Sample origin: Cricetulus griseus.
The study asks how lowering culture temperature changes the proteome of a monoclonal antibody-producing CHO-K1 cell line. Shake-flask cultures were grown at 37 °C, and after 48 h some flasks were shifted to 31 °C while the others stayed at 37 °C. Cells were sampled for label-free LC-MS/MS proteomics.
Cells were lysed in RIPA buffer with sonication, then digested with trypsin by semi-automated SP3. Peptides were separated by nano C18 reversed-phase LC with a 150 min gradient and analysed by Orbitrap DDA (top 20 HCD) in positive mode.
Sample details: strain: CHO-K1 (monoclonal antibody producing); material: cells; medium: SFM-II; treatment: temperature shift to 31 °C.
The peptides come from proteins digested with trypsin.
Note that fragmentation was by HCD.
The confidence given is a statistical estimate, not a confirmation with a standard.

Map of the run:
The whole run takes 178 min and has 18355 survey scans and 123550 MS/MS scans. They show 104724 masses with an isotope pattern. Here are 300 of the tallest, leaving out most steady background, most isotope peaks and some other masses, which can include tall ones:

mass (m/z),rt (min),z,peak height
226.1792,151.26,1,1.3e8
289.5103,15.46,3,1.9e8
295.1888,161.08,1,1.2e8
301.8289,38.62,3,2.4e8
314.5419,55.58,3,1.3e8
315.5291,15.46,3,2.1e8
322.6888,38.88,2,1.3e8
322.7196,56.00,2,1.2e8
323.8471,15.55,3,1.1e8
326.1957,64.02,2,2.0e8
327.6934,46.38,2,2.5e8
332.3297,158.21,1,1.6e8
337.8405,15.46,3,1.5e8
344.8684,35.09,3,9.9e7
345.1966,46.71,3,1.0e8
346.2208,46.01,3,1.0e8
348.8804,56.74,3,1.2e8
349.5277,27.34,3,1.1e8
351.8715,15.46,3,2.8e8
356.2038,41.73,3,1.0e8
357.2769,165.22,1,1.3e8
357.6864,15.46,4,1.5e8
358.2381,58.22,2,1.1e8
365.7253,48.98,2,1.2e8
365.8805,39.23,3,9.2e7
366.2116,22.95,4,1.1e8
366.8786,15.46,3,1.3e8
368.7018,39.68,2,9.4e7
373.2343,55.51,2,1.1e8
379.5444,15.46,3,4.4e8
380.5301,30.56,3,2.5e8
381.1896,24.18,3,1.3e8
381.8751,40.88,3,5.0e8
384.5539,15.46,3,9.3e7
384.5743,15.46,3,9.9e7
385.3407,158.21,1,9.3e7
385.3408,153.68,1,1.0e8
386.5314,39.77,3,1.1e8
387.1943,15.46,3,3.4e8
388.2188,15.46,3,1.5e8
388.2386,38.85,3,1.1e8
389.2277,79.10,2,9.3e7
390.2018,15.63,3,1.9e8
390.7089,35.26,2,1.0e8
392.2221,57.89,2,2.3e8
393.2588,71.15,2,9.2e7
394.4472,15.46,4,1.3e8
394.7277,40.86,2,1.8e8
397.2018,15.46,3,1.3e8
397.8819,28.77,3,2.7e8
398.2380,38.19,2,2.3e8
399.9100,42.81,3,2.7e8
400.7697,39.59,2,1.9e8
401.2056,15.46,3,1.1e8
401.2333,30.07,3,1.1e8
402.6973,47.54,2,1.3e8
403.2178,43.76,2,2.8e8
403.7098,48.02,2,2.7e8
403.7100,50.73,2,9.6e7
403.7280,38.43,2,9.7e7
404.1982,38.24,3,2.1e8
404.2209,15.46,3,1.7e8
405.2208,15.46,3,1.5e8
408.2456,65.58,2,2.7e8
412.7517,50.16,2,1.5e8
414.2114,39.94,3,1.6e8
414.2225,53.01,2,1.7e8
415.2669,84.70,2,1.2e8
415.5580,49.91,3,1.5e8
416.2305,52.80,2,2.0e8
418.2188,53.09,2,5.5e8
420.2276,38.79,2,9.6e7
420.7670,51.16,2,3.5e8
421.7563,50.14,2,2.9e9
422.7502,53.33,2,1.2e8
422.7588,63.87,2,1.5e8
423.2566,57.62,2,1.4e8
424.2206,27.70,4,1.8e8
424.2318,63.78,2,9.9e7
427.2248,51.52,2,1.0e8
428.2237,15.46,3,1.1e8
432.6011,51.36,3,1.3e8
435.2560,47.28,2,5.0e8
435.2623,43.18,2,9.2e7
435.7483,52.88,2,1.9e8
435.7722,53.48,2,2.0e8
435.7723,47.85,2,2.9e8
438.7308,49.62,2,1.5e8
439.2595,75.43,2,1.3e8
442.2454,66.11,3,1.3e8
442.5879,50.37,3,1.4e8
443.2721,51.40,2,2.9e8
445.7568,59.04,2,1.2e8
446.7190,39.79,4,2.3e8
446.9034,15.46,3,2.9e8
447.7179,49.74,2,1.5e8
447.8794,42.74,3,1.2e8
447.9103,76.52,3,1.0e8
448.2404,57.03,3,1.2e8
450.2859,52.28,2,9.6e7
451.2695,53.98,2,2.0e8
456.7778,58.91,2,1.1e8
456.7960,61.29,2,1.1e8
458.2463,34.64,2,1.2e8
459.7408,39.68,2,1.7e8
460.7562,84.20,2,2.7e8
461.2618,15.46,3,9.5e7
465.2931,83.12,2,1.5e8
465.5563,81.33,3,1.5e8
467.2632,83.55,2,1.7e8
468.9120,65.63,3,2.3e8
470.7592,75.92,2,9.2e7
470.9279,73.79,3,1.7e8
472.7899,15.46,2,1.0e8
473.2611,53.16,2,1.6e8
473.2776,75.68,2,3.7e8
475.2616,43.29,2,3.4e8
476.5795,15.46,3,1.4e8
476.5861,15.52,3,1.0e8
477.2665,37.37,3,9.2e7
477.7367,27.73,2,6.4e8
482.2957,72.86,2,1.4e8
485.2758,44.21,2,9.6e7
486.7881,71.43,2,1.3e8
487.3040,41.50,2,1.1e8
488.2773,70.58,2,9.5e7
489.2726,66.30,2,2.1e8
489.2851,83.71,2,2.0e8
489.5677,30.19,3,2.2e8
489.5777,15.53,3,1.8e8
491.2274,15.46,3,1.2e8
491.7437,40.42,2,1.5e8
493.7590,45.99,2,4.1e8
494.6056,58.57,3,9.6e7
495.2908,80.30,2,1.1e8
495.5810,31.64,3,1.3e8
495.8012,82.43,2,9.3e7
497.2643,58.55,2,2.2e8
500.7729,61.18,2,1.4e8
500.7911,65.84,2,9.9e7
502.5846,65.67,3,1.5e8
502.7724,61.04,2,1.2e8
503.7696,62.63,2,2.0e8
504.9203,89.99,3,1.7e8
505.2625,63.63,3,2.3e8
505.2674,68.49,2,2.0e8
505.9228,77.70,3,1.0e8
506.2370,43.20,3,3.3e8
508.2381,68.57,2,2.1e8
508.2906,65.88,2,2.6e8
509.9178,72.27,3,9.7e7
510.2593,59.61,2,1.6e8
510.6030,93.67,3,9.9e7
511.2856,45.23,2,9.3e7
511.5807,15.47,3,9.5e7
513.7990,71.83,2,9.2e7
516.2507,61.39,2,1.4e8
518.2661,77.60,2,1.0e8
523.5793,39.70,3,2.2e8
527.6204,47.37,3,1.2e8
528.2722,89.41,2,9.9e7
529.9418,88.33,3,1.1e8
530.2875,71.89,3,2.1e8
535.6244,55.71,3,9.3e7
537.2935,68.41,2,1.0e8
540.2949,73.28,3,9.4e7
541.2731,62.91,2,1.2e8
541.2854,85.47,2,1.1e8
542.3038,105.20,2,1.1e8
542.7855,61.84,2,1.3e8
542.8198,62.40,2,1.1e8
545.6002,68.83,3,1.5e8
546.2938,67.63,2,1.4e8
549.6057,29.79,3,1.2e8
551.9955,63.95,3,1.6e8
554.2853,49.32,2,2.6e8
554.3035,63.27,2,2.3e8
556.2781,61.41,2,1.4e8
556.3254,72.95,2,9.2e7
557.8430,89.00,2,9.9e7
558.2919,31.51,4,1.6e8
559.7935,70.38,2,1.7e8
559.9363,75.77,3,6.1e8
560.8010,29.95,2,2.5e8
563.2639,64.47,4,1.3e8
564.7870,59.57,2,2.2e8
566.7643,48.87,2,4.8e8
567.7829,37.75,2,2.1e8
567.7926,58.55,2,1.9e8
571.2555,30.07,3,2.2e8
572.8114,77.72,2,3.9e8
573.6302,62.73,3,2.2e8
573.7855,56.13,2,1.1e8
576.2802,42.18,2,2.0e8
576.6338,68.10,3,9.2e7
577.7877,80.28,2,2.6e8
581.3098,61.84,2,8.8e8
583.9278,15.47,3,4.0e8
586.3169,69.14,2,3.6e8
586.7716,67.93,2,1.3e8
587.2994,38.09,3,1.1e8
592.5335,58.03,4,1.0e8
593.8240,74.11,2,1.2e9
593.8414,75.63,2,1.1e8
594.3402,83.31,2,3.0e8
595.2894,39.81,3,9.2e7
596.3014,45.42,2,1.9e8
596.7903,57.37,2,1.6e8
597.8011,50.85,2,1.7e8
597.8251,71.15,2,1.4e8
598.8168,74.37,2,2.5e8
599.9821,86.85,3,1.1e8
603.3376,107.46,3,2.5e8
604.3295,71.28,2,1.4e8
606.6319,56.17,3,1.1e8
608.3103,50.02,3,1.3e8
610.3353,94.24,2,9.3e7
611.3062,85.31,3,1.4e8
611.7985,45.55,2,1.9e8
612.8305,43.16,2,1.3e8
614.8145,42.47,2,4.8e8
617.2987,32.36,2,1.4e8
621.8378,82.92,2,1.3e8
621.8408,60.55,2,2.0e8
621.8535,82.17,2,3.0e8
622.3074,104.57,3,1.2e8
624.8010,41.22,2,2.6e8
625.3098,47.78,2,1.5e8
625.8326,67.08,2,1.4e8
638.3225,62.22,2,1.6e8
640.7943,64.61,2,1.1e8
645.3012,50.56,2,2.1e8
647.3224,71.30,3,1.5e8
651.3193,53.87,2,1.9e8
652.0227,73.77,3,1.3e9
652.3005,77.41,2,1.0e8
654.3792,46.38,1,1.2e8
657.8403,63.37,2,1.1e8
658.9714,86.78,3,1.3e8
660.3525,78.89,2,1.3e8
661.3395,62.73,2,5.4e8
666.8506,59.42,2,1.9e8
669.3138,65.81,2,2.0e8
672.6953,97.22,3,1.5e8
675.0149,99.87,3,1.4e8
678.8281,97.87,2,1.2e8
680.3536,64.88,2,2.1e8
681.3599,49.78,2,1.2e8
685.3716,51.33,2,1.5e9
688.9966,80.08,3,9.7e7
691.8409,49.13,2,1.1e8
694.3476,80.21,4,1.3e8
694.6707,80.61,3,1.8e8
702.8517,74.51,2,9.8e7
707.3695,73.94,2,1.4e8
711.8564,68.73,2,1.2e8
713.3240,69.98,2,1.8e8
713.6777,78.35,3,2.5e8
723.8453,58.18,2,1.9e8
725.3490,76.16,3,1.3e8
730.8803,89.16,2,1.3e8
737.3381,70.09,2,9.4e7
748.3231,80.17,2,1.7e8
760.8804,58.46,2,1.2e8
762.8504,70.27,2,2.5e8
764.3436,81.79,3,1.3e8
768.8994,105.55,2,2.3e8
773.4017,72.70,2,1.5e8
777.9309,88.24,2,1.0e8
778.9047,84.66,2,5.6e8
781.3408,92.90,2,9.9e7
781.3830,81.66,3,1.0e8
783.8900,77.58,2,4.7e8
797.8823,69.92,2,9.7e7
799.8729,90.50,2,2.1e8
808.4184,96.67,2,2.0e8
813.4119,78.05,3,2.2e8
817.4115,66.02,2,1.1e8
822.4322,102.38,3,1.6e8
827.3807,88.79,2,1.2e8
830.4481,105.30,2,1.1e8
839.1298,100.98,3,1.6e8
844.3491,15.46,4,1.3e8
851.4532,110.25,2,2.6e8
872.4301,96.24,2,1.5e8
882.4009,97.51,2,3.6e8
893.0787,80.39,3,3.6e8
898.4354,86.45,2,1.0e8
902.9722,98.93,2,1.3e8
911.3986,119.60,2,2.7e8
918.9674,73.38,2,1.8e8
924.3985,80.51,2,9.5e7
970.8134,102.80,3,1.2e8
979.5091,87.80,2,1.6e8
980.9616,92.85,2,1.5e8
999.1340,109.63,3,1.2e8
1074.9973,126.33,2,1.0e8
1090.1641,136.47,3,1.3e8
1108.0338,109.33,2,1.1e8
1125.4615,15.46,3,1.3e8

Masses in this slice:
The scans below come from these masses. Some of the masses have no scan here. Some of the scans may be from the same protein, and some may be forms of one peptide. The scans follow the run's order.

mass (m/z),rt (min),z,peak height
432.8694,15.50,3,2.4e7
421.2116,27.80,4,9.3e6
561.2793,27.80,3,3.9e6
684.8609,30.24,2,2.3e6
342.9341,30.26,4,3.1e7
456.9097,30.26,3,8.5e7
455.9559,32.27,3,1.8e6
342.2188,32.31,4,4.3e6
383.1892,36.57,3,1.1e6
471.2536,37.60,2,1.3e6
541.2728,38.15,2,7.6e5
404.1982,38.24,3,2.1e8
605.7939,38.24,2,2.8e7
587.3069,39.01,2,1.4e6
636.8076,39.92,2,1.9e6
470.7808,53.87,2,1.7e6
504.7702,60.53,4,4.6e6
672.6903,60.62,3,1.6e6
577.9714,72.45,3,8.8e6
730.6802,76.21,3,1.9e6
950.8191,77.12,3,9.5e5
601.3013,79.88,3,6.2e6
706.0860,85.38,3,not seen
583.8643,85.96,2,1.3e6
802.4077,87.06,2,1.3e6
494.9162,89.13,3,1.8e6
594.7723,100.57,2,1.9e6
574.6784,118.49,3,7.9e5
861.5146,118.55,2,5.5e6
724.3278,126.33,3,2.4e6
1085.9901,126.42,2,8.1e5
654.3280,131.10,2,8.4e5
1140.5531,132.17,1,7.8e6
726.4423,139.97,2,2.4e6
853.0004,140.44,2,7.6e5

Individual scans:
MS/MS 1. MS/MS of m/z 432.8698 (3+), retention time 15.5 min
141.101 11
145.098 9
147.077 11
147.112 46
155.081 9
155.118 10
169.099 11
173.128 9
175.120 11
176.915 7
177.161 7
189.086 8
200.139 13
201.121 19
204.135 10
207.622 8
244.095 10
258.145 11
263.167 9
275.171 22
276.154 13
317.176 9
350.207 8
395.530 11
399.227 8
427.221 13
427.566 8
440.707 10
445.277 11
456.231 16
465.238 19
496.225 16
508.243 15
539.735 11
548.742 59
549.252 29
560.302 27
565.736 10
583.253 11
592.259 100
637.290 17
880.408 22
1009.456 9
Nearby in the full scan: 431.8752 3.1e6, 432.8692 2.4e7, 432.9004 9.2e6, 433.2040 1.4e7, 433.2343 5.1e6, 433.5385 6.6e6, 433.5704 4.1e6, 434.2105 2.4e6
Marked peaks: 147.11 = y1 +K; 276.15 = y2 +E; 508.24 = y4 +TM; 637.29 = y5 +E; 880.41 = y7 +DK; 440.71 = y7++; 1009.46 = y8 +E; 548.74 = y9++ +S; 592.26 = y10++ +S; 201.12 = b2 +LS; 258.15 = y2-H2O; 496.23 = y8-H2O++; 539.74 = y9-H2O++; 583.25 = y10-H2O++; 173.13 = a2
Matches:
1. LSSEDKETMEK, 99%
From: Endoplasmic reticulum chaperone BiP (HSPA5, G3I8R9)

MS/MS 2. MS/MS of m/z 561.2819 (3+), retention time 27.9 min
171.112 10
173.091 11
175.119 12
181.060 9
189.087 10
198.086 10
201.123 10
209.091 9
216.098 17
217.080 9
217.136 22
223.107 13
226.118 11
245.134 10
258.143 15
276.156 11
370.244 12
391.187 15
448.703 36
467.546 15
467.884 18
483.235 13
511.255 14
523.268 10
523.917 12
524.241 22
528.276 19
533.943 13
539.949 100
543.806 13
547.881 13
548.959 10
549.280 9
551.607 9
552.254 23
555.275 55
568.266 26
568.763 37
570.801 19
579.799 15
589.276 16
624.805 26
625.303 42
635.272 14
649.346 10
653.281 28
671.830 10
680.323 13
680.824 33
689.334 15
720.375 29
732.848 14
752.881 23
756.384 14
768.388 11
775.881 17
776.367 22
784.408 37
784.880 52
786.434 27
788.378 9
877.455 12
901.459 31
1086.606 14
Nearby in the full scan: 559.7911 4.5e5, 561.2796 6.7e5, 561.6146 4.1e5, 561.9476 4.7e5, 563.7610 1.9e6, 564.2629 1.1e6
Marked peaks: 276.16 = y2 +EK; 524.24 = y4 +TM[Oxidation]; 653.28 = y5 +E; 391.19 = y6++ +K; 448.70 = y7++ +D; 784.88 = y14++; 171.11 = b2 +LG; 370.24 = b4 +GK[Methyl]; 786.43 = b8; 901.46 = b9 +D; 579.80 = b11++ +KE; 258.14 = y2-H2O; 635.27 = y5-H2O; 752.88 = y14-CH4SO++; 775.88 = y14-H2O++; 776.37 = y14-NH3++; 570.80 = b11-H2O++; 539.95 = precursor-CH4SO+++; 555.28 = precursor-H2O+++
Matches:
1. LGGK[Methyl]LSSEDKETM[Oxidation]EK, 85%
From: Endoplasmic reticulum chaperone BiP (HSPA5, G3I8R9)

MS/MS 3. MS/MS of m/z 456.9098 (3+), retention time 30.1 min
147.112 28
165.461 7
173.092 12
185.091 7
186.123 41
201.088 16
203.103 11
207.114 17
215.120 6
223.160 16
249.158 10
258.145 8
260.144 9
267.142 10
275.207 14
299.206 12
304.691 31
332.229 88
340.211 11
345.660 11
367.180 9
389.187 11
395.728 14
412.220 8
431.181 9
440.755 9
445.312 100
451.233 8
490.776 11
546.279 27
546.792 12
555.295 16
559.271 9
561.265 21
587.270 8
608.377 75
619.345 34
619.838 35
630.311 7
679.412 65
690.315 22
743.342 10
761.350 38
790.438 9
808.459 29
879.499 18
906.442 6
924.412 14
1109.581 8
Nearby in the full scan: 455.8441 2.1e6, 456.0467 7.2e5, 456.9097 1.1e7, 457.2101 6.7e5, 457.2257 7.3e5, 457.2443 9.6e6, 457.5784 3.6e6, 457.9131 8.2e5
Marked peaks: 147.11 = y1 +K; 275.21 = y2 +K; 332.23 = y3 +G; 445.31 = y4 +L; 223.16 = y4++; 608.38 = y5 +Y; 304.69 = y5++; 679.41 = y6 +A; 340.21 = y6++; 808.46 = y7 +E; 879.50 = y8 +A; 490.78 = y9++ +T; 1109.58 = y10 +E; 555.30 = y10++; 619.35 = y11++ +K; 260.14 = b2 +MK; 389.19 = b3 +E; 561.27 = b5 +TA; 690.32 = b6 +E; 345.66 = b6++; 761.35 = b7 +A; 924.41 = b8 +Y; 790.44 = y7-H2O; 395.73 = y7-H2O++; 743.34 = b7-H2O; 451.23 = precursor-NH3+++; 173.09 = internal TA; 186.12 = internal GK; 201.09 = internal AE; 258.15 = internal KE; 299.21 = internal LGK; 431.18 = internal ETAE
Matches:
1. MKETAEAYLGKK, 99%
From: Endoplasmic reticulum chaperone BiP (HSPA5, G3I8R9)

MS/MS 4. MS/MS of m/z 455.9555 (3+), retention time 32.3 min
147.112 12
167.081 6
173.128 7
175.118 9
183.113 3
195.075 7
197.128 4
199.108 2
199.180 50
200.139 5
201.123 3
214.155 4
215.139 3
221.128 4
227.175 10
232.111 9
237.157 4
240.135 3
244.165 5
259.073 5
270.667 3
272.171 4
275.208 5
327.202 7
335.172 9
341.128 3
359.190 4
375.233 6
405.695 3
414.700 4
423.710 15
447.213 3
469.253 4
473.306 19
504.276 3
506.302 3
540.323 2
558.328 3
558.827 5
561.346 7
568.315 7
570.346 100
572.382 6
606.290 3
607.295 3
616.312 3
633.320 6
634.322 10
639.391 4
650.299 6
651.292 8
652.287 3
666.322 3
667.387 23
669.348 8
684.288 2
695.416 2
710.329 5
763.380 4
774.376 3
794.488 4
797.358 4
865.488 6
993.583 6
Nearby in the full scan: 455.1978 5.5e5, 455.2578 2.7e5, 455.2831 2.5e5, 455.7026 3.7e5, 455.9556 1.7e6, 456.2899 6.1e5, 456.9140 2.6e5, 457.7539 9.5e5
Marked peaks: 147.11 = y1 +K; 275.21 = y2 +K; 473.31 = y4 +PT; 237.16 = y4++; 570.35 = y10++; 227.18 = b2 +LI; 695.42 = b6; 794.49 = b7 +V; 561.35 = y10-H2O++; 199.18 = a2; 173.13 = internal TV-CO; 183.11 = internal TV-H2O; 197.13 = internal VP; 199.11 = internal PT; 201.12 = internal TV; 327.20 = internal PTK; 469.25 = internal PRNT; 568.32 = internal PRNTV; 667.39 = internal PRNTVV
Matches:
1. LIPRNTVVPTKK, 99%
From: Endoplasmic reticulum chaperone BiP (HSPA5, G3I8R9)

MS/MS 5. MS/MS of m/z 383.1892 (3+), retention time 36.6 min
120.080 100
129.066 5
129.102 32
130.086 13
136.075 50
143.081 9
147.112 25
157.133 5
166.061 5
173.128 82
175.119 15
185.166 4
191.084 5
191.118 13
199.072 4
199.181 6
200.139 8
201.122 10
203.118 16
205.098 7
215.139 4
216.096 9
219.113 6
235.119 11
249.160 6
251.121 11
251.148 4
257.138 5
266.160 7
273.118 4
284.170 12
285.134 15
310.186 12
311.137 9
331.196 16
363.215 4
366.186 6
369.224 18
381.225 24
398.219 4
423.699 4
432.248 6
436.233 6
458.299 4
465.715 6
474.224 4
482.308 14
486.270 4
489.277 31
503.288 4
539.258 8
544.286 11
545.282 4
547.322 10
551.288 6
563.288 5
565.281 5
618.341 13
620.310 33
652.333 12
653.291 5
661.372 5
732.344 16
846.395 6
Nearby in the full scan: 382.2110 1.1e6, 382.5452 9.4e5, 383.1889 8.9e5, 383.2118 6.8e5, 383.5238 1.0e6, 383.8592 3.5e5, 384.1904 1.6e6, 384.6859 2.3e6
Marked peaks: 147.11 = y1 +K; 284.17 = y2 +H; 381.23 = y3 +P; 191.12 = y3++; 544.29 = y4 +Y; 732.34 = y6 +GM; 846.40 = y7 +N; 423.70 = y7++; 474.22 = y8++ +T; 201.12 = b2 +SL; 129.10 = y1-H2O; 130.09 = y1-NH3; 266.16 = y2-H2O; 363.22 = y3-H2O; 465.72 = y8-NH3++; 173.13 = a2; 273.12 = internal TNG; 136.08 = Imm-Y
Matches:
1. SLTNGMYPHK, 99%
From: 60S ribosomal protein L6 (LOC100770677, A0A3L7HPP8)

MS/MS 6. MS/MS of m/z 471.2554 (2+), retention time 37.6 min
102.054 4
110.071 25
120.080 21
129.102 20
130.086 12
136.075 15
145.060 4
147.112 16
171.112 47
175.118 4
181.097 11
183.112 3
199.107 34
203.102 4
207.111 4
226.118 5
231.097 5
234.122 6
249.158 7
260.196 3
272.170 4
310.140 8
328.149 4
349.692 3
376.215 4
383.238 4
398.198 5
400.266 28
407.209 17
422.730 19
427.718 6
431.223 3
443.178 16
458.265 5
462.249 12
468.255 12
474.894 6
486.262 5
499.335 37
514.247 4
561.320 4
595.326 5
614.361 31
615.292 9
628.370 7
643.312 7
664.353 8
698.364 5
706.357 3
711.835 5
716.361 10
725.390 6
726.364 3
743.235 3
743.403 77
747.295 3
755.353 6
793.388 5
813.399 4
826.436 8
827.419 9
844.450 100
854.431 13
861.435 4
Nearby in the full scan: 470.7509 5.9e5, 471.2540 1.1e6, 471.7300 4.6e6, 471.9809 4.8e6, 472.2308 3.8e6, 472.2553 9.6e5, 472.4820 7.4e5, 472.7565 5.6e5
Marked peaks: 147.11 = y1 +K; 400.27 = y3 +PR; 499.34 = y4 +V; 614.36 = y5 +D; 743.40 = y6 +E; 844.45 = y7 +T; 422.73 = y7++; 199.11 = b2 +PT; 328.15 = b3 +E; 443.18 = b4 +D; 398.20 = b7++ +VPR; 129.10 = y1-H2O; 130.09 = y1-NH3; 383.24 = y3-NH3; 725.39 = y6-H2O; 826.44 = y7-H2O; 827.42 = y7-NH3; 181.10 = b2-H2O; 310.14 = b3-H2O; 171.11 = a2; 462.25 = precursor-H2O++; 203.10 = internal TE-CO; 231.10 = internal TE; 468.26 = internal DVPR; 102.05 = Imm-E
Matches:
1. PTEDVPRK, 99%
From: 60S ribosomal protein L6 (LOC100770677, A0A3L7HPP8)

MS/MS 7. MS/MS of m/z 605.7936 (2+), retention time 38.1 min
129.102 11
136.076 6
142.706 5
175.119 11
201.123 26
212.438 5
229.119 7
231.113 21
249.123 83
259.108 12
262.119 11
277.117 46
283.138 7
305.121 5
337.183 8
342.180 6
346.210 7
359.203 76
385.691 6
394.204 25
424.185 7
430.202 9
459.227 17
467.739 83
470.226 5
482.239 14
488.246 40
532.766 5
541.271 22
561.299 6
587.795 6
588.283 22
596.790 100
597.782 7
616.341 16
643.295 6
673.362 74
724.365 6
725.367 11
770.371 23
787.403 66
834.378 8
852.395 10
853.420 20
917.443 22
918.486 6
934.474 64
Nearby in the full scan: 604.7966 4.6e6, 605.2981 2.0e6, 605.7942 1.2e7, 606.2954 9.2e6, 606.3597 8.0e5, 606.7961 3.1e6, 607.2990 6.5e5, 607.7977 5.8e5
Marked peaks: 175.12 = y1 +R; 359.20 = y3 +PS; 488.25 = y4 +E; 616.34 = y5 +K; 673.36 = y6 +G; 337.18 = y6++; 787.40 = y7 +N; 394.20 = y7++; 934.47 = y8 +F; 467.74 = y8++; 541.27 = y9++ +F; 277.12 = b2 +EF; 424.19 = b3 +F; 852.40 = b7; 342.18 = y3-NH3; 770.37 = y7-NH3; 385.69 = y7-NH3++; 917.44 = y8-NH3; 459.23 = y8-NH3++; 532.77 = y9-NH3++; 259.11 = b2-H2O; 834.38 = b7-H2O; 249.12 = a2; 596.79 = precursor-H2O++; 262.12 = internal FN
Matches:
1. EFFNGKEPSR, 99%
From: Endoplasmic reticulum chaperone BiP (HSPA5, G3I8R9)

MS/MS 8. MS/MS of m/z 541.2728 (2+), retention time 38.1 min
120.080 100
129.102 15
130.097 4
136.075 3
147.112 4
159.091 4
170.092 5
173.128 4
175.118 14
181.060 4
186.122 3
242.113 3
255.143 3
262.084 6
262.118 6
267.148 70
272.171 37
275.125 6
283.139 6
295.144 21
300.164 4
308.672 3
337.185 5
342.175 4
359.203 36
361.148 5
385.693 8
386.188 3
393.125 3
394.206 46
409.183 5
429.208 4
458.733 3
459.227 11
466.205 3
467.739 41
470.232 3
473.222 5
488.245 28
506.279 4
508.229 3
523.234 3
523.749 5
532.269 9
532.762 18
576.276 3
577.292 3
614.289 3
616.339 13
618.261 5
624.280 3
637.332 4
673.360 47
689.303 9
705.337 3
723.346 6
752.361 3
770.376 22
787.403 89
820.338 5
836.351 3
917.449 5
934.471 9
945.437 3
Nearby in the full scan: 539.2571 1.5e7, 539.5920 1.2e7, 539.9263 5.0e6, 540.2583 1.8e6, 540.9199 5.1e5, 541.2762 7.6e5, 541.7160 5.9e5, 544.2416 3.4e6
Relative to scan 7, this peptide measures about 129.04 Da lighter. Recurring here: scan 7's y4, y5, y6, y6++, y7, y7++, y8 and y8++. Moved by the same mass: that scan's b3 to 295.14 (b2 here), b7 to 723.35 (b6 here).
Marked peaks: 175.12 = y1 +R; 359.20 = y3 +PS; 488.25 = y4 +E; 616.34 = y5 +K; 308.67 = y5++; 673.36 = y6 +G; 337.19 = y6++; 787.40 = y7 +N; 394.21 = y7++; 934.47 = y8 +F; 467.74 = y8++; 295.14 = b2 +FF; 409.18 = b3 +N; 466.21 = b4 +G; 723.35 = b6 +KE; 342.18 = y3-NH3; 470.23 = y4-H2O; 770.38 = y7-NH3; 385.69 = y7-NH3++; 917.45 = y8-NH3; 458.73 = y8-H2O++; 459.23 = y8-NH3++; 705.34 = b6-H2O; 267.15 = a2; 532.27 = precursor-H2O++; 532.76 = precursor-NH3++; 186.12 = internal GK; 262.12 = internal FN; 300.16 = internal NGK; 429.21 = internal NGKE; 120.08 = Imm-F
Matches:
1. FFNGKEPSR, 99%
From: Endoplasmic reticulum chaperone BiP (HSPA5, G3I8R9)

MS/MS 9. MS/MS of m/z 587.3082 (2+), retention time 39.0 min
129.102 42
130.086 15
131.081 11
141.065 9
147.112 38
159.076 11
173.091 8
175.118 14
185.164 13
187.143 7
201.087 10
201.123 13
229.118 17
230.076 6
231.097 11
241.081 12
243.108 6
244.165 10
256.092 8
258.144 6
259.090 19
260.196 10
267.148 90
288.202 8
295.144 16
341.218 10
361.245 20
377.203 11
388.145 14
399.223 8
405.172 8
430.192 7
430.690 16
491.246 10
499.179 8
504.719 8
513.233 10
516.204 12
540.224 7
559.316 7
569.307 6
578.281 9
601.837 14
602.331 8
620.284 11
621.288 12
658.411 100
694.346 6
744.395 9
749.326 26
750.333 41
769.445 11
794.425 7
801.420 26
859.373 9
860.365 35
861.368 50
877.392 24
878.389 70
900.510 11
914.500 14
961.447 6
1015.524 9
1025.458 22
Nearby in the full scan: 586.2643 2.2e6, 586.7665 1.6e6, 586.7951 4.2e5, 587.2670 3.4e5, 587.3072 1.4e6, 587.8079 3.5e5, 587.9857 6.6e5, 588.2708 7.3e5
Marked peaks: 147.11 = y1 +K; 260.20 = y2 +I; 361.25 = y3 +T; 658.41 = y6 +PTV; 900.51 = y8 +NQ; 159.08 = b2 +AS; 388.15 = b4 +DN; 516.20 = b5 +Q; 129.10 = y1-H2O; 130.09 = y1-NH3; 769.45 = y7-NH3; 141.07 = b2-H2O; 256.09 = b3-H2O; 499.18 = b5-NH3; 131.08 = a2; 399.22 = internal PTVT
Matches:
1. ASDNQPTVTIK, 99%
From: Endoplasmic reticulum chaperone BiP (HSPA5, G3I8R9)

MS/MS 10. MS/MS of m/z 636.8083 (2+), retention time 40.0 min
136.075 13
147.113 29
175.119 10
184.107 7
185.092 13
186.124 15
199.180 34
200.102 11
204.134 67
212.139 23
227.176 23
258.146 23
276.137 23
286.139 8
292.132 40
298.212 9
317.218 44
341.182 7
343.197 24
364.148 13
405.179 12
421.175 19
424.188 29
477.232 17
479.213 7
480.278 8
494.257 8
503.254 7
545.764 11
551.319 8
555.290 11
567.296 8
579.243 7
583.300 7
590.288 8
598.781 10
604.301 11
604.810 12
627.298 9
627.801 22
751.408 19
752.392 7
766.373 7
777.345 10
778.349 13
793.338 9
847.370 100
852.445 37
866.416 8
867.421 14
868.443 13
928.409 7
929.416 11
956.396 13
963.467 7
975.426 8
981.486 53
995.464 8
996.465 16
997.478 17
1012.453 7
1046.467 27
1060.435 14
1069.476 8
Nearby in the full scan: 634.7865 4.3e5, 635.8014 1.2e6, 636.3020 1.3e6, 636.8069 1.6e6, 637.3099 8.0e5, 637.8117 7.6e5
Marked peaks: 147.11 = y1 +K; 204.13 = y2 +G; 317.22 = y3 +L; 480.28 = y4 +Y; 551.32 = y5 +A; 852.45 = y8 +TAE; 981.49 = y9 +E; 555.29 = y10++ +K; 292.13 = b2 +M[Dioxidation]K; 421.18 = b3 +E; 793.34 = b7; 956.40 = b8 +Y; 1069.48 = b9 +L; 186.12 = y2-H2O; 963.47 = y9-H2O; 928.41 = a8; 627.80 = precursor-H2O++; 364.15 = internal EAY; 477.23 = internal EAYL; 136.08 = Imm-Y
Matches:
1. M[Dioxidation]KETAEAYLGK, 90%
From: Endoplasmic reticulum chaperone BiP (HSPA5, G3I8R9)

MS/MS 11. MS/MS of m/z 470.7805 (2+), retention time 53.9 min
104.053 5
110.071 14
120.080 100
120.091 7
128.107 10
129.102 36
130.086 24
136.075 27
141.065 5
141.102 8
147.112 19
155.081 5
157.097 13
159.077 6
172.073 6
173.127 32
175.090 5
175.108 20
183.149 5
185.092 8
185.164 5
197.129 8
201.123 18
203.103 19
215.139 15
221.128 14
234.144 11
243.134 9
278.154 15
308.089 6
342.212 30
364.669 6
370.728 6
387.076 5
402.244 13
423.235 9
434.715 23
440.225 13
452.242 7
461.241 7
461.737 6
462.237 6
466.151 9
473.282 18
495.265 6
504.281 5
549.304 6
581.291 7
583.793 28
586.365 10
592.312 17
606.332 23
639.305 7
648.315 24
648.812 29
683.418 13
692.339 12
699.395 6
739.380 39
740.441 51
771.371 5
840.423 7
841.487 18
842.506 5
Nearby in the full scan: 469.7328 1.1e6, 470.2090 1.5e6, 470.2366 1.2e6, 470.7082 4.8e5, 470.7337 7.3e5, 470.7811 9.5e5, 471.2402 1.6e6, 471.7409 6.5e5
Marked peaks: 402.24 = y3 +LNR; 473.28 = y4 +A; 586.37 = y5 +L; 683.42 = y6 +P; 342.21 = y6++; 740.44 = y7 +G; 370.73 = y7++; 841.49 = y8 +T; 201.12 = b2 +VT; 173.13 = a2
Matches:
1. VTGPLALNR, 99%
From: 60S ribosomal protein L6 (LOC100770677, A0A3L7HPP8)

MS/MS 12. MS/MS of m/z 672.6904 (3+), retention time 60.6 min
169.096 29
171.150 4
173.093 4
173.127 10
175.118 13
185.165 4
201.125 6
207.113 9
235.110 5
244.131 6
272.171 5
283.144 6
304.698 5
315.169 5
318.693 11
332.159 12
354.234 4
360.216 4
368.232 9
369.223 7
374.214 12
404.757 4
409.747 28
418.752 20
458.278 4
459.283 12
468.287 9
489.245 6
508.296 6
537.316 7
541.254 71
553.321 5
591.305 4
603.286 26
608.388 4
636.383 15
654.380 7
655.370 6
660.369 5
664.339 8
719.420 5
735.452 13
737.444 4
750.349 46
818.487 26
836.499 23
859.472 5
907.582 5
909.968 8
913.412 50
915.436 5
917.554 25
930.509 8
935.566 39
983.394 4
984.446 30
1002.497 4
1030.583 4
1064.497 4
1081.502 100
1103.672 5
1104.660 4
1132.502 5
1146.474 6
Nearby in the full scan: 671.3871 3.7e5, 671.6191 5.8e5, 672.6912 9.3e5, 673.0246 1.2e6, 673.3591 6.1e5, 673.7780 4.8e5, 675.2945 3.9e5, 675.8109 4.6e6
Marked peaks: 175.12 = y1 +R; 374.21 = y3 +AQ; 489.25 = y4 +D; 603.29 = y5 +N; 750.35 = y6 +F; 913.41 = y7 +Y; 984.45 = y8 +A; 1081.50 = y9 +P; 541.25 = y9++; 537.32 = b5; 636.38 = b6 +V; 318.69 = b6++; 735.45 = b7 +V; 368.23 = b7++; 836.50 = b8 +T; 418.75 = b8++; 935.57 = b9 +V; 468.29 = b9++; 1103.67 = b11 +PA; 818.49 = b8-H2O; 409.75 = b8-H2O++; 917.55 = b9-H2O; 459.28 = b9-H2O++; 508.30 = b10-NH3++; 608.39 = a6; 169.10 = internal PA; 173.13 = internal VT-CO; 201.13 = internal VT; 207.11 = internal AY-CO; 235.11 = internal AY; 332.16 = internal PAY
Matches:
1. KVTHAVVTVPAYFNDAQR, 99%
From: Endoplasmic reticulum chaperone BiP (HSPA5, G3I8R9)

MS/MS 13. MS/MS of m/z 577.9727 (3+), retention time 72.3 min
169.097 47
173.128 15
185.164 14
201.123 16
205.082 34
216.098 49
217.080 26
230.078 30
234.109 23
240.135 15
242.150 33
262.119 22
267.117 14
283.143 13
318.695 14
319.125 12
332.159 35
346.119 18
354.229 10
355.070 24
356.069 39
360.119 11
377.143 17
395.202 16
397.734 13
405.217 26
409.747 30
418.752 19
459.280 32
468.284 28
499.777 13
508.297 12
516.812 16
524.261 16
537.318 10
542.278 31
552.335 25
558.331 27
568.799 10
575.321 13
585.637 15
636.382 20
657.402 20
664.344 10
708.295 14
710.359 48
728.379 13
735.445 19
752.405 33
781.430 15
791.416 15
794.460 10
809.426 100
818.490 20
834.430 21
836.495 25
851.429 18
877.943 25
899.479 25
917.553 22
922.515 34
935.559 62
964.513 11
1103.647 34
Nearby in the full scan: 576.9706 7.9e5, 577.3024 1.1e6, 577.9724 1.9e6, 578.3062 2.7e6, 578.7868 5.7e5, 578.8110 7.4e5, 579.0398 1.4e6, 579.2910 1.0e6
Against scan 12, this peptide measures about 284.15 Da lighter. The peaks in common include that scan's b5, b6, b6++, b7, b8, b8++, b9 and b9++. Moved by the same mass: scan 12's y5 to 319.13 (y3 here).
Marked peaks: 205.08 = y2 +DA; 319.13 = y3 +N; 537.32 = b5; 636.38 = b6 +V; 318.70 = b6++; 735.45 = b7 +V; 836.50 = b8 +T; 418.75 = b8++; 935.56 = b9 +V; 468.28 = b9++; 516.81 = b10++ +P; 1103.65 = b11 +A; 552.34 = b11++; 818.49 = b8-H2O; 409.75 = b8-H2O++; 917.55 = b9-H2O; 459.28 = b9-H2O++; 508.30 = b10-NH3++; 332.16 = internal PAY; 377.14 = internal FND; 708.30 = internal PAYFND
Matches:
1. KVTHAVVTVPAYFNDA, 99%
From: Endoplasmic reticulum chaperone BiP (HSPA5, G3I8R9)

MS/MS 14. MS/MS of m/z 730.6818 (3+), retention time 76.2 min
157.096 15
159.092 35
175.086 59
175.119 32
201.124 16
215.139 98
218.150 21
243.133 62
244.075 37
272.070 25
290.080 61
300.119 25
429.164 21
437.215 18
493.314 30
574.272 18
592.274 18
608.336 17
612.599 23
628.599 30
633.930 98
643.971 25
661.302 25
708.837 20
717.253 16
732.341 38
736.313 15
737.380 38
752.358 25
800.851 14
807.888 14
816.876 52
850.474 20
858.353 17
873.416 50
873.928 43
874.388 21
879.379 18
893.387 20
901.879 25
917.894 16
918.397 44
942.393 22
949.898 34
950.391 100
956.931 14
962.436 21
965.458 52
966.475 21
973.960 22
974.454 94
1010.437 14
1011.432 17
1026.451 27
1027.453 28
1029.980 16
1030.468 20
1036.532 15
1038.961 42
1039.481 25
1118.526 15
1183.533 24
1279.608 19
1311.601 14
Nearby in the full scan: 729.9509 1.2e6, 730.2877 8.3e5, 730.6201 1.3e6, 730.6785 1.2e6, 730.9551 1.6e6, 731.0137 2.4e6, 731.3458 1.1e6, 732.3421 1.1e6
Marked peaks: 218.15 = y2 +AK; 493.31 = y4 +FK; 608.34 = y5 +D; 737.38 = y6 +E; 850.47 = y7 +I; 1036.53 = y9 +AD; 1279.61 = y11 +QD; 708.84 = y12++ +H; 752.36 = y13++ +S; 816.88 = y14++ +E; 873.42 = y15++ +L; 974.45 = y16++ +W[Oxidation]; 1038.96 = y17++ +E; 243.13 = b2 +IE; 1039.48 = b8; 201.12 = y2-NH3; 965.46 = y16-H2O++; 1029.98 = y17-H2O++; 1030.47 = y17-NH3++; 215.14 = a2; 159.09 = Imm-W
Matches:
1. IEW[Oxidation]LESHQDADIEDFKAK, 90%
From: Endoplasmic reticulum chaperone BiP (HSPA5, G3I8R9)

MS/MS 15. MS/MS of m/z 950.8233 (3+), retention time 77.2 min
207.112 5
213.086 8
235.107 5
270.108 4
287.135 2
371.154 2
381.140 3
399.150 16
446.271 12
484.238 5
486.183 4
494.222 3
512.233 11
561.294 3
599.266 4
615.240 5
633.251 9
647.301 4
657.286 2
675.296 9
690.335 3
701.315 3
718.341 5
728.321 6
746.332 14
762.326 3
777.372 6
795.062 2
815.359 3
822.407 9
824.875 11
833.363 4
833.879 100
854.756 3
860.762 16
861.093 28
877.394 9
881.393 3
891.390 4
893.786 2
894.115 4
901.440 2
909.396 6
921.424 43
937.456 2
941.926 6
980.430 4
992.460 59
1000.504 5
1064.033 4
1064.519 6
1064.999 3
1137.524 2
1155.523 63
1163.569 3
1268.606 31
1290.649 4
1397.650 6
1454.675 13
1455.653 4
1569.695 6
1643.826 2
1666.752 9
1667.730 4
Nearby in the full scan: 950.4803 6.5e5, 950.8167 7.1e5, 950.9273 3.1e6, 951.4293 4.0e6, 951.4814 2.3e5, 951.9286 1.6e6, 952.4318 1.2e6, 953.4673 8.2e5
Marked peaks: 1000.50 = y9; 1643.83 = y16; 822.41 = y16++; 901.44 = y18++ +SA; 1064.03 = y21++ +PLD; 1290.65 = y26++; 860.76 = y26+++; 893.79 = y27+++ +V; 861.09 = y26+++ isotope; 894.12 = y27+++ isotope
Matches:
1. VAVPTGPTPLDSAPPGGTPHPLTGQEEAR as its M+1 isotope, 45%
From: Ubiquitin carboxyl-terminal hydrolase 19 (Usp19, A0A9J7FXB4), if the peptide is right

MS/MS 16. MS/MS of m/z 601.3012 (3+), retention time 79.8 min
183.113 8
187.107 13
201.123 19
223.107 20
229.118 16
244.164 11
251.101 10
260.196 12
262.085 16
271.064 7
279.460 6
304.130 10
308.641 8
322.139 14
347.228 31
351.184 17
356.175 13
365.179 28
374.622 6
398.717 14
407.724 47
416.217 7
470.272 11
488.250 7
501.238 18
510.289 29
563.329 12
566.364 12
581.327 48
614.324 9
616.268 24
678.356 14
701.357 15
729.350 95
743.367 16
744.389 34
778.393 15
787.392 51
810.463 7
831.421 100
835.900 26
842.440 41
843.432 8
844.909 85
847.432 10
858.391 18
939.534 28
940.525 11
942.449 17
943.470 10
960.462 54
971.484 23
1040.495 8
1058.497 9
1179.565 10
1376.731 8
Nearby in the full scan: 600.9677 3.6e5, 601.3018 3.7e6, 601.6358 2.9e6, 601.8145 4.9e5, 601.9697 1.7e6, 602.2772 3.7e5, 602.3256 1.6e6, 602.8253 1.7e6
Marked peaks: 260.20 = y2 +LK; 347.23 = y3 +S; 510.29 = y4 +Y; 581.33 = y5 +A; 744.39 = y6 +Y; 831.42 = y7 +S; 416.22 = y7++; 960.46 = y8 +E; 787.39 = y13++; 844.91 = y14++ +D; 229.12 = b2 +ID; 729.35 = b6; 365.18 = b6++; 842.44 = b7 +L; 971.48 = b8 +E; 1058.50 = b9 +S; 942.45 = y8-H2O; 778.39 = y13-H2O++; 835.90 = y14-H2O++; 356.18 = b6-H2O++; 1040.50 = b9-H2O; 201.12 = a2; 701.36 = a6; 223.11 = internal SY-CO; 251.10 = internal SY; 304.13 = internal SYA-H2O; 322.14 = internal SYA; 501.24 = internal TRNE
Matches:
1. IDTRNELESYAYSLK, 99%
From: Endoplasmic reticulum chaperone BiP (HSPA5, G3I8R9)

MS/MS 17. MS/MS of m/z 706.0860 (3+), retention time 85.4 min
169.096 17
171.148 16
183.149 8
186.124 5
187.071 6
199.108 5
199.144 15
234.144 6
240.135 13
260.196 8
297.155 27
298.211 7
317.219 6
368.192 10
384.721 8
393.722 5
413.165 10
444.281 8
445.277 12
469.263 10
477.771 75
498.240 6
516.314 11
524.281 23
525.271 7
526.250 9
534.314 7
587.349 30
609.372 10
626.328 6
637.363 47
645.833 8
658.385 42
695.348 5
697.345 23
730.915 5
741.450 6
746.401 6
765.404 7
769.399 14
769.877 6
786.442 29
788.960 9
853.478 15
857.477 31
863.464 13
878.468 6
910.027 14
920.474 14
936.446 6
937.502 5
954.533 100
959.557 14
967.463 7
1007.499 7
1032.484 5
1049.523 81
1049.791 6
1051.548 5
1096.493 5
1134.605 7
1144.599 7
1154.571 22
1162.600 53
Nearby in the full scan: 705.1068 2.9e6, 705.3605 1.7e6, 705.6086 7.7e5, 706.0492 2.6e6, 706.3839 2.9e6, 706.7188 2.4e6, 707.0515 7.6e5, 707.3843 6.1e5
Marked peaks: 234.14 = y2 +SK; 444.28 = y4 +PI; 741.45 = y7 +PSI; 788.96 = y14++; 853.48 = y15++ +E; 910.03 = y16++ +L; 959.56 = y17++ +V; 199.14 = b2 +VV; 298.21 = b3 +V; 730.92 = y13-NH3++; 171.15 = a2
Matches:
1. VVVLEVQQRPQVPSIPISK, 90%
From: Ubiquitin carboxyl-terminal hydrolase 19 (Usp19, A0A9J7FXB4)
Probable co-eluting peptide: LPQGQLPEGELPAQAAAGAGIK, 3+, precursor 706.05. Ions: 260.20 = y2; 317.22 = y3; 445.28 = y5; 516.31 = y6; 524.28 = b5; 587.35 = y7; 637.36 = b6; 658.39 = y8; 786.44 = y9; 857.48 = y10; 863.46 = b8; 954.53 = y11; 1049.52 = b10; 1162.60 = b11

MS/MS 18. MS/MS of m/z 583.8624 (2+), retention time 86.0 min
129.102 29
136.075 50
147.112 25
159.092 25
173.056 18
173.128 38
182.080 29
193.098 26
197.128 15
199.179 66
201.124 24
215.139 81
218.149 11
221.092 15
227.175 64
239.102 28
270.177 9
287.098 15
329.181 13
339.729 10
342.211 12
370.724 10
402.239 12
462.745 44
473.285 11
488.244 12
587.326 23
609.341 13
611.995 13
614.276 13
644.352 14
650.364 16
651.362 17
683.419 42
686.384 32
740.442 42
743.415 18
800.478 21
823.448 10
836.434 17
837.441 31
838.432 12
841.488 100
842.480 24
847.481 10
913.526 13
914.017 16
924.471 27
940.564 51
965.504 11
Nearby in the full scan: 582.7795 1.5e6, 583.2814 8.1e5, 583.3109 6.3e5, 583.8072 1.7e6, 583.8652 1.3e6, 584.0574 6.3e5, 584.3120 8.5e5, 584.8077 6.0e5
Against scan 11, this peptide measures about 226.16 Da heavier. Recurring here: that scan's y4, y6, y6++, y7, y7++ and y8.
Marked peaks: 473.29 = y4; 683.42 = y6 +PL; 342.21 = y6++; 740.44 = y7 +G; 370.72 = y7++; 841.49 = y8 +T; 940.56 = y9 +V; 227.18 = b2 +LL; 199.18 = a2
Matches:
1. LLVTGPLALNR, 99%
From: 60S ribosomal protein L6 (LOC100770677, A0A3L7HPP8)

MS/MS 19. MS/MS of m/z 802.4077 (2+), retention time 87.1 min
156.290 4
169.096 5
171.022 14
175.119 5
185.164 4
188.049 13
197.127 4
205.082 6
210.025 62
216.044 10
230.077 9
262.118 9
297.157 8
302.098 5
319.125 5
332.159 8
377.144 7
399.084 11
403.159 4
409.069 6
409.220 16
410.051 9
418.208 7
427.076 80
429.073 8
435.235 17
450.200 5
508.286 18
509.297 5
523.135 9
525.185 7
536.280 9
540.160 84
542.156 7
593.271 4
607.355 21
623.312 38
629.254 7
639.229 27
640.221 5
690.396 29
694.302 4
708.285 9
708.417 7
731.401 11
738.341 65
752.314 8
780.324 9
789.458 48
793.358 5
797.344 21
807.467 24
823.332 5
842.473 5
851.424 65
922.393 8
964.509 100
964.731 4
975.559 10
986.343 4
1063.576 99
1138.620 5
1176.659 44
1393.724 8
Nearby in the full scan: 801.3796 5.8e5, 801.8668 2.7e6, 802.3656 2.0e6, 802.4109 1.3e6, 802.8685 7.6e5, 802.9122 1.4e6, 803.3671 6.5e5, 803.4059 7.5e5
Compared with scan 13, the neutral mass is about 128.10 Da lighter. The peaks in common include scan 13's y2 and y3. Shifted by that mass: that scan's b5 to 409.22 (b4 here), b6 to 508.29 (b5 here), b7 to 607.36 (b6 here), b9 to 807.47 (b8 here), b11 to 975.56 (b10 here).
Marked peaks: 205.08 = y2 +DA; 319.13 = y3 +N; 629.25 = y5 +YF; 797.34 = y7 +PA; 409.22 = b4; 508.29 = b5 +V; 607.36 = b6 +V; 807.47 = b8 +TV; 975.56 = b10 +PA; 1138.62 = b11 +Y; 302.10 = y3-NH3; 780.32 = y7-NH3; 690.40 = b7-H2O; 789.46 = b8-H2O
Matches:
1. VTHAVVTVPAYFNDA, 99%
From: Endoplasmic reticulum chaperone BiP (HSPA5, G3I8R9)

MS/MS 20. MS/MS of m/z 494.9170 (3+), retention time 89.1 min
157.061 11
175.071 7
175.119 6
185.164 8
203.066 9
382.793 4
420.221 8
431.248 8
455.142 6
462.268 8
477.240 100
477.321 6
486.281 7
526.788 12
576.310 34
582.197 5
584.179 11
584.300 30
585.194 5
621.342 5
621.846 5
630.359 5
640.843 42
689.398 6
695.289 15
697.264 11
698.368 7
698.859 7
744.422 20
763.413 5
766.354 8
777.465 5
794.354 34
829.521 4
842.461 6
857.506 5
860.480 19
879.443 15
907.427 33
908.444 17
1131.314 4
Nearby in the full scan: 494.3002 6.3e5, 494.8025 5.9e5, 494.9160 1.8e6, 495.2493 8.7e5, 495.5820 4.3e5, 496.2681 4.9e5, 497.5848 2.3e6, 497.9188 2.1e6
Marked peaks: 175.12 = y1 +R; 420.22 = y4 +GST; 477.24 = y5 +G; 576.31 = y6 +V; 689.40 = y7 +L; 526.79 = y10++ +E[Cation:Na]IV; 584.30 = y11++ +D; 640.84 = y12++ +I; 698.37 = y13++ +D; 203.07 = b2 +SD; 582.20 = b5 +IDE[Cation:Na]; 695.29 = b6 +I; 794.35 = b7 +V; 907.43 = b8 +L; 175.07 = a2; 766.35 = a7; 879.44 = a8
Matches:
1. SDIDEIVLVGGSTR, carrying a sodium ion in place of a proton (+21.982 Da) at an undetermined site, 90%
From: Endoplasmic reticulum chaperone BiP (HSPA5, G3I8R9)

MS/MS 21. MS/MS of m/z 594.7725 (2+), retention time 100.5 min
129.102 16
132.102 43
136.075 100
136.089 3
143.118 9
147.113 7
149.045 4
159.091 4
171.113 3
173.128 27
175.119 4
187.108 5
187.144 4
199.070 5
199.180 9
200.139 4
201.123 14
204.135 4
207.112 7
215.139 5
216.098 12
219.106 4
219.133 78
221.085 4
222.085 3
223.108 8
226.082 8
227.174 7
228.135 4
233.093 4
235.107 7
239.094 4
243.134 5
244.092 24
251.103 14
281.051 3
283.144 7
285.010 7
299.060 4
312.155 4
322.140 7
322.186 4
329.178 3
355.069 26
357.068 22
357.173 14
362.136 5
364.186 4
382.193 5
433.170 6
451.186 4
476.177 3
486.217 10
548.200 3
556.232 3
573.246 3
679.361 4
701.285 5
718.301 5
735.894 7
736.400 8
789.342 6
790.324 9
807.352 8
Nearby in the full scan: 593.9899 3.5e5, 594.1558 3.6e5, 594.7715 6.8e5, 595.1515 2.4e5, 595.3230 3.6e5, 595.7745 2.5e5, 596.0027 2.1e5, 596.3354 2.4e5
Marked peaks: 132.10 = y1 +L; 219.13 = y2 +S; 382.19 = y3 +Y; 244.09 = b2 +NE; 357.17 = b3 +L; 486.22 = b4 +E; 573.25 = b5 +S; 807.35 = b7 +YA; 201.12 = y2-H2O; 364.19 = y3-H2O; 226.08 = b2-H2O; 556.23 = b5-NH3; 718.30 = b6-H2O; 789.34 = b7-H2O; 790.32 = b7-NH3; 216.10 = a2; 329.18 = a3; 207.11 = internal YA-CO; 215.14 = internal EL-CO; 223.11 = internal SY-CO; 233.09 = internal SY-H2O; 235.11 = internal YA; 243.13 = internal EL; 251.10 = internal SY; 322.14 = internal SYA; 136.08 = Imm-Y
Matches:
1. NELESYAYSL, 99%
From: Endoplasmic reticulum chaperone BiP (HSPA5, G3I8R9)

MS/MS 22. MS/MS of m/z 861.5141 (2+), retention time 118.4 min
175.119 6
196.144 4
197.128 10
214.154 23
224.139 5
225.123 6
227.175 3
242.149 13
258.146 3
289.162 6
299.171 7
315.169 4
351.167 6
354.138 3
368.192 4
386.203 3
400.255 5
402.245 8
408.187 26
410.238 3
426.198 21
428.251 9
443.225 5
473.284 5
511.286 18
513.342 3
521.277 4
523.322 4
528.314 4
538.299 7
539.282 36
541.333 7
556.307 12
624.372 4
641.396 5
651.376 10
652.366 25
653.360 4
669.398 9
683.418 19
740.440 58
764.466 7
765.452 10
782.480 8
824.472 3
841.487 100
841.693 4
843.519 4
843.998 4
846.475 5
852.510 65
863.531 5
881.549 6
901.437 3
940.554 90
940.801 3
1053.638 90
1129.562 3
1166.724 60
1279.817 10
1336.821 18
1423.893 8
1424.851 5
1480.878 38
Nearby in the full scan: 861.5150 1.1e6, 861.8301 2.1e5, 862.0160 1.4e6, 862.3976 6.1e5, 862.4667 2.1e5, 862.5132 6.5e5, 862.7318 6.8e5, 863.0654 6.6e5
Relative to scan 18, this peptide measures about 555.30 Da heavier. Recurring here: that scan's y4, y6, y7, y8 and y9. Shifted by that mass: scan 18's b2 to 782.48 (b8 here).
Marked peaks: 175.12 = y1 +R; 289.16 = y2 +N; 402.25 = y3 +L; 473.28 = y4 +A; 683.42 = y6 +PL; 740.44 = y7 +G; 841.49 = y8 +T; 940.55 = y9 +V; 1053.64 = y10 +L; 1166.72 = y11 +L; 1279.82 = y12 +L; 1336.82 = y13 +G; 1480.88 = y15 +GS; 242.15 = b2 +QL; 299.17 = b3 +G; 386.20 = b4 +S; 443.23 = b5 +G; 556.31 = b6 +L; 669.40 = b7 +L; 782.48 = b8 +L; 881.55 = b9 +V; 224.14 = b2-H2O; 225.12 = b2-NH3; 368.19 = b4-H2O; 426.20 = b5-NH3; 538.30 = b6-H2O; 539.28 = b6-NH3; 651.38 = b7-H2O; 652.37 = b7-NH3; 764.47 = b8-H2O; 765.45 = b8-NH3; 863.53 = b9-H2O; 214.15 = a2; 528.31 = a6; 641.40 = a7; 852.51 = precursor-H2O++; 227.18 = internal LL; 258.15 = internal LGS
Matches:
1. QLGSGLLLVTGPLALNR, 99%
From: 60S ribosomal protein L6 (LOC100770677, A0A3L7HPP8)

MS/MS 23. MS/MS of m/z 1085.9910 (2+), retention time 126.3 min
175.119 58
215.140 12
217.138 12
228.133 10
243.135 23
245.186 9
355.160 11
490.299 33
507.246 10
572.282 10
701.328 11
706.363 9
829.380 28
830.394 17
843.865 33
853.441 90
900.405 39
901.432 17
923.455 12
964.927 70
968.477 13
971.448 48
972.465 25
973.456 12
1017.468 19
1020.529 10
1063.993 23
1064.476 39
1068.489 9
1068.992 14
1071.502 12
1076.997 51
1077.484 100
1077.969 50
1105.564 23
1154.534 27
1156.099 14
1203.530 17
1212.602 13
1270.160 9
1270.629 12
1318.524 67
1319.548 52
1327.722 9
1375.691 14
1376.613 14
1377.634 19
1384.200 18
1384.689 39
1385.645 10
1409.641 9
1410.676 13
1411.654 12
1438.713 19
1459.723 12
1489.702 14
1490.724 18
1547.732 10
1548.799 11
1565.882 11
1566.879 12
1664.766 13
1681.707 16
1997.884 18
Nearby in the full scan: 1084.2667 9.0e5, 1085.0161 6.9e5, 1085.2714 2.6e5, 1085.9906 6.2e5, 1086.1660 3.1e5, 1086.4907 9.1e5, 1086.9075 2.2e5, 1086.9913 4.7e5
Marked peaks: 175.12 = y1 +R; 490.30 = y4 +TLT; 706.36 = y6 +SE; 853.44 = y7 +F; 968.48 = y8 +D; 1154.53 = y10 +GE; 843.87 = y14++; 964.93 = y16++ +IE; 243.14 = b2 +IE; 572.28 = b5 +IES; 1017.47 = b8 +FFE[Cation:Na]; 1203.53 = b10 +GE; 1318.52 = b11 +D; 1681.71 = b14 +FSE; 215.14 = a2; 1077.00 = precursor-H2O++; 1077.48 = precursor-NH3++
Matches:
1. IEIESFFEGEDFSETLTR and a sodium ion in place of a proton (+21.982 Da), position not fixed by the fragments, 90%
From: Endoplasmic reticulum chaperone BiP (HSPA5, G3I8R9)

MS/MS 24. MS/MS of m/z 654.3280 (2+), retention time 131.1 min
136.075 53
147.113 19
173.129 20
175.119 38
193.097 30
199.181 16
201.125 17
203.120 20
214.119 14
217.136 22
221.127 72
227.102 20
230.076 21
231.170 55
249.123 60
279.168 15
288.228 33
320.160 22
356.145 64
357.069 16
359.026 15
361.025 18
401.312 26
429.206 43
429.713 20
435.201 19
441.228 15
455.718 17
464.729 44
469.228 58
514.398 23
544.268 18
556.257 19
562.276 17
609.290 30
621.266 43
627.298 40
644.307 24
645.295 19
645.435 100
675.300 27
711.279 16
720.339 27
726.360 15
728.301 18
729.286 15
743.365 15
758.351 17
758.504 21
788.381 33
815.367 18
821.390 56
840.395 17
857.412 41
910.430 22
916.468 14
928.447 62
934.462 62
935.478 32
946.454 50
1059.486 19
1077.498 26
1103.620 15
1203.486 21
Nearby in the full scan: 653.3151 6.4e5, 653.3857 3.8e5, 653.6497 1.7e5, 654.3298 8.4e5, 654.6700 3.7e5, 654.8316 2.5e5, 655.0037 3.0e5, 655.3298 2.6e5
Marked peaks: 231.17 = y2 +VL; 249.12 = b2 +TF; 320.16 = b3 +A; 675.30 = b6 +PEE; 788.38 = b7 +I; 946.45 = b9 +SA; 1077.50 = b10 +M; 928.45 = b9-H2O; 1059.49 = b10-H2O; 221.13 = a2; 356.15 = internal PEE; 469.23 = internal PEEI; 556.26 = internal PEEIS; 627.30 = internal PEEISA
Matches:
1. TFAPEEISAMVL, 99%
From: Endoplasmic reticulum chaperone BiP (HSPA5, G3I8R9)

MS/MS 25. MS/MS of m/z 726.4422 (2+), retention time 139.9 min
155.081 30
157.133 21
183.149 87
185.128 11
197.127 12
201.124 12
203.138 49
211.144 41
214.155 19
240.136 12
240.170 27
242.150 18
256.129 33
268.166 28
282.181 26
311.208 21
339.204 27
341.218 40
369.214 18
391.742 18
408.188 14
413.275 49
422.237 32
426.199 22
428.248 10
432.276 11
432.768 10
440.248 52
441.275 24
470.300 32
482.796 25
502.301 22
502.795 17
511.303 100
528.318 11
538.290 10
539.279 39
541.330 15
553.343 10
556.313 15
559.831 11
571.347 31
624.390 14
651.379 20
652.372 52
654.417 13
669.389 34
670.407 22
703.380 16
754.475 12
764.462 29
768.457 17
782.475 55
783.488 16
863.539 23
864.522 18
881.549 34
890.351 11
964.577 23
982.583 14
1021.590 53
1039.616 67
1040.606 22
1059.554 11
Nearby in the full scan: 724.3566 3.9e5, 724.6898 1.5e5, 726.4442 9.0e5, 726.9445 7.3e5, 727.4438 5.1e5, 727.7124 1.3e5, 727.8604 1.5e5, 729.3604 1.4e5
Compared with scan 22, the neutral mass is about 270.14 Da lighter. Recurring here: that scan's b2, b6, b7, b8 and b9. Shifted by that mass: that scan's y4 to 203.14 (y2 here), y6 to 413.28 (y4 here), y7 to 470.30 (y5 here), y8 to 571.35 (y6 here), y9 to 670.41 (y7 here).
Marked peaks: 203.14 = y2 +AL; 413.28 = y4 +PL; 470.30 = y5 +G; 571.35 = y6 +T; 670.41 = y7 +V; 783.49 = y8 +L; 242.15 = b2 +QL; 556.31 = b6; 669.39 = b7 +L; 782.48 = b8 +L; 881.55 = b9 +V; 982.58 = b10 +T; 1039.62 = b11 +G; 185.13 = y2-H2O; 553.34 = y6-H2O; 426.20 = b5-NH3; 538.29 = b6-H2O; 539.28 = b6-NH3; 651.38 = b7-H2O; 652.37 = b7-NH3; 764.46 = b8-H2O; 863.54 = b9-H2O; 864.52 = b9-NH3; 964.58 = b10-H2O; 1021.59 = b11-H2O; 214.16 = a2; 155.08 = internal GP; 183.15 = internal PL-CO; 201.12 = internal VT; 211.14 = internal PL; 256.13 = internal TGP; 268.17 = internal GPL; 282.18 = internal PLA; 339.20 = internal GPLA; 369.21 = internal TGPL
Matches:
1. QLGSGLLLVTGPLAL, 99%
From: 60S ribosomal protein L6 (LOC100770677, A0A3L7HPP8)

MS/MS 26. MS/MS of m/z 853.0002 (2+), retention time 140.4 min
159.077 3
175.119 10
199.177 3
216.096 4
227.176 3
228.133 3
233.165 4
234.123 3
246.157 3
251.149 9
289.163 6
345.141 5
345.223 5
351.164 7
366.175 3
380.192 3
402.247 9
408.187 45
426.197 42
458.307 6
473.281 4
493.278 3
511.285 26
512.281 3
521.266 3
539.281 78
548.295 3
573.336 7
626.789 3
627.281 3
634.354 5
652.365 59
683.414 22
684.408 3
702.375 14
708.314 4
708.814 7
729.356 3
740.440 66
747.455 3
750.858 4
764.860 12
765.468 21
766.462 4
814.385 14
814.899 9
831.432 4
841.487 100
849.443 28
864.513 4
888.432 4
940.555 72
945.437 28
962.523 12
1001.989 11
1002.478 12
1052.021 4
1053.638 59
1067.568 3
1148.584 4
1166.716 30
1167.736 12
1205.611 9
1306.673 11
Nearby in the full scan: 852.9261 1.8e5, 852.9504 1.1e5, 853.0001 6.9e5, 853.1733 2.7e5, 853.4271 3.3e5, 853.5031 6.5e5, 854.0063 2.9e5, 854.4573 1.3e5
Relative to scan 22, the neutral mass is about 17.03 Da lighter. The peaks in common include that scan's y3, y4, y6, y7, y8, y9, y10 and y11. Moved by the same mass: scan 22's b5 to 426.20, b6 to 539.28, b7 to 652.37, b9 to 864.51.
Marked peaks: 175.12 = y1 +R; 289.16 = y2 +N; 402.25 = y3 +L; 473.28 = y4 +A; 683.41 = y6 +PL; 740.44 = y7 +G; 841.49 = y8 +T; 940.56 = y9 +V; 1053.64 = y10 +L; 1166.72 = y11 +L; 426.20 = b5; 539.28 = b6 +L; 652.37 = b7 +L; 864.51 = b9 +LV; 351.16 = b4-H2O; 408.19 = b5-H2O; 521.27 = b6-H2O; 634.35 = b7-H2O; 511.29 = a6; 159.08 = internal TG; 227.18 = internal LL; 228.13 = internal LN
Matches:
1. [Gln->pyro-Glu]-QLGSGLLLVTGPLALNR, 99%
From: 60S ribosomal protein L6 (LOC100770677, A0A3L7HPP8)

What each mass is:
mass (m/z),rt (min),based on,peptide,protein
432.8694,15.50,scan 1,LSSEDKETMEK,HSPA5
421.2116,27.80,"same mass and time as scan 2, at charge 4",LGGK[Methyl]LSSEDKETM[Oxidation]EK,HSPA5
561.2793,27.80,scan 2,LGGK[Methyl]LSSEDKETM[Oxidation]EK,HSPA5
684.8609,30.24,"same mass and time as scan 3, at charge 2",MKETAEAYLGKK,HSPA5
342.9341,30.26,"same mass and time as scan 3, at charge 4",MKETAEAYLGKK,HSPA5
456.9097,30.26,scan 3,MKETAEAYLGKK,HSPA5
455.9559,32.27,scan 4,LIPRNTVVPTKK,HSPA5
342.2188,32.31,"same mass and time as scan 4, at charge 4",LIPRNTVVPTKK,HSPA5
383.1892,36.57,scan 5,SLTNGMYPHK,60S ribosomal protein L6 (A0A3L7HPP8)
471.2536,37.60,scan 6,PTEDVPRK,60S ribosomal protein L6 (A0A3L7HPP8)
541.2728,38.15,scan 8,FFNGKEPSR,HSPA5
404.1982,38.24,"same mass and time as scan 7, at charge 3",EFFNGKEPSR,HSPA5
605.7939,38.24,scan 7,EFFNGKEPSR,HSPA5
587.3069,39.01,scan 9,ASDNQPTVTIK,HSPA5
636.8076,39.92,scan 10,M[Dioxidation]KETAEAYLGK,HSPA5
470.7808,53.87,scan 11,VTGPLALNR,60S ribosomal protein L6 (A0A3L7HPP8)
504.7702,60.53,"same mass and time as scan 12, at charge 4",KVTHAVVTVPAYFNDAQR,HSPA5
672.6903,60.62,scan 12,KVTHAVVTVPAYFNDAQR,HSPA5
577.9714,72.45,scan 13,KVTHAVVTVPAYFNDA,HSPA5
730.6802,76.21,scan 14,IEW[Oxidation]LESHQDADIEDFKAK,HSPA5
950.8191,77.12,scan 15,VAVPTGPTPLDSAPPGGTPHPLTGQEEAR as its M+1 isotope (only a guess),"Usp19, if the peptide is right"
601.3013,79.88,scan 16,IDTRNELESYAYSLK,HSPA5
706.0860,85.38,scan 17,VVVLEVQQRPQVPSIPISK,Usp19
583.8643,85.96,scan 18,LLVTGPLALNR,60S ribosomal protein L6 (A0A3L7HPP8)
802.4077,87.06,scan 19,VTHAVVTVPAYFNDA,HSPA5
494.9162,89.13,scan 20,"SDIDEIVLVGGSTR plus a sodium ion in place of a proton (+21.982 Da), site not determined",HSPA5
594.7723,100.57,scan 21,NELESYAYSL,HSPA5
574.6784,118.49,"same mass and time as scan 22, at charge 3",QLGSGLLLVTGPLALNR,60S ribosomal protein L6 (A0A3L7HPP8)
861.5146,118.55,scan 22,QLGSGLLLVTGPLALNR,60S ribosomal protein L6 (A0A3L7HPP8)
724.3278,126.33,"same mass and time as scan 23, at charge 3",IEIESFFEGEDFSETLTR with a sodium ion in place of a proton (+21.982 Da); the site is not settled,HSPA5
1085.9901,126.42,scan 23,IEIESFFEGEDFSETLTR with a sodium ion in place of a proton (+21.982 Da); the site is not settled,HSPA5
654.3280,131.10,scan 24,TFAPEEISAMVL,HSPA5
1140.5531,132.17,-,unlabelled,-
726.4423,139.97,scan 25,QLGSGLLLVTGPLAL,60S ribosomal protein L6 (A0A3L7HPP8)
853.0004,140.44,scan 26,[Gln->pyro-Glu]-QLGSGLLLVTGPLALNR,60S ribosomal protein L6 (A0A3L7HPP8)

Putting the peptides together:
- Scans 1, 2, 3, 4, 7, 8, 9, 10, 12, 13, 14, 16, 19, 20, 21, 23 and 24: 17 peptides of Endoplasmic reticulum chaperone BiP (HSPA5, G3I8R9). These scans cover residues 139-150, 153-181, 307-324, 354-367, 377-386, 436-447, 454-464, 559-573, 582-596 and 602-619 of its 654 residues.
- Scans 5, 6, 11, 18, 22, 25 and 26: 6 peptides of 60S ribosomal protein L6 (LOC100770677, A0A3L7HPP8). These scans cover residues 120-127, 170-186 and 279-288 of its 291 residues.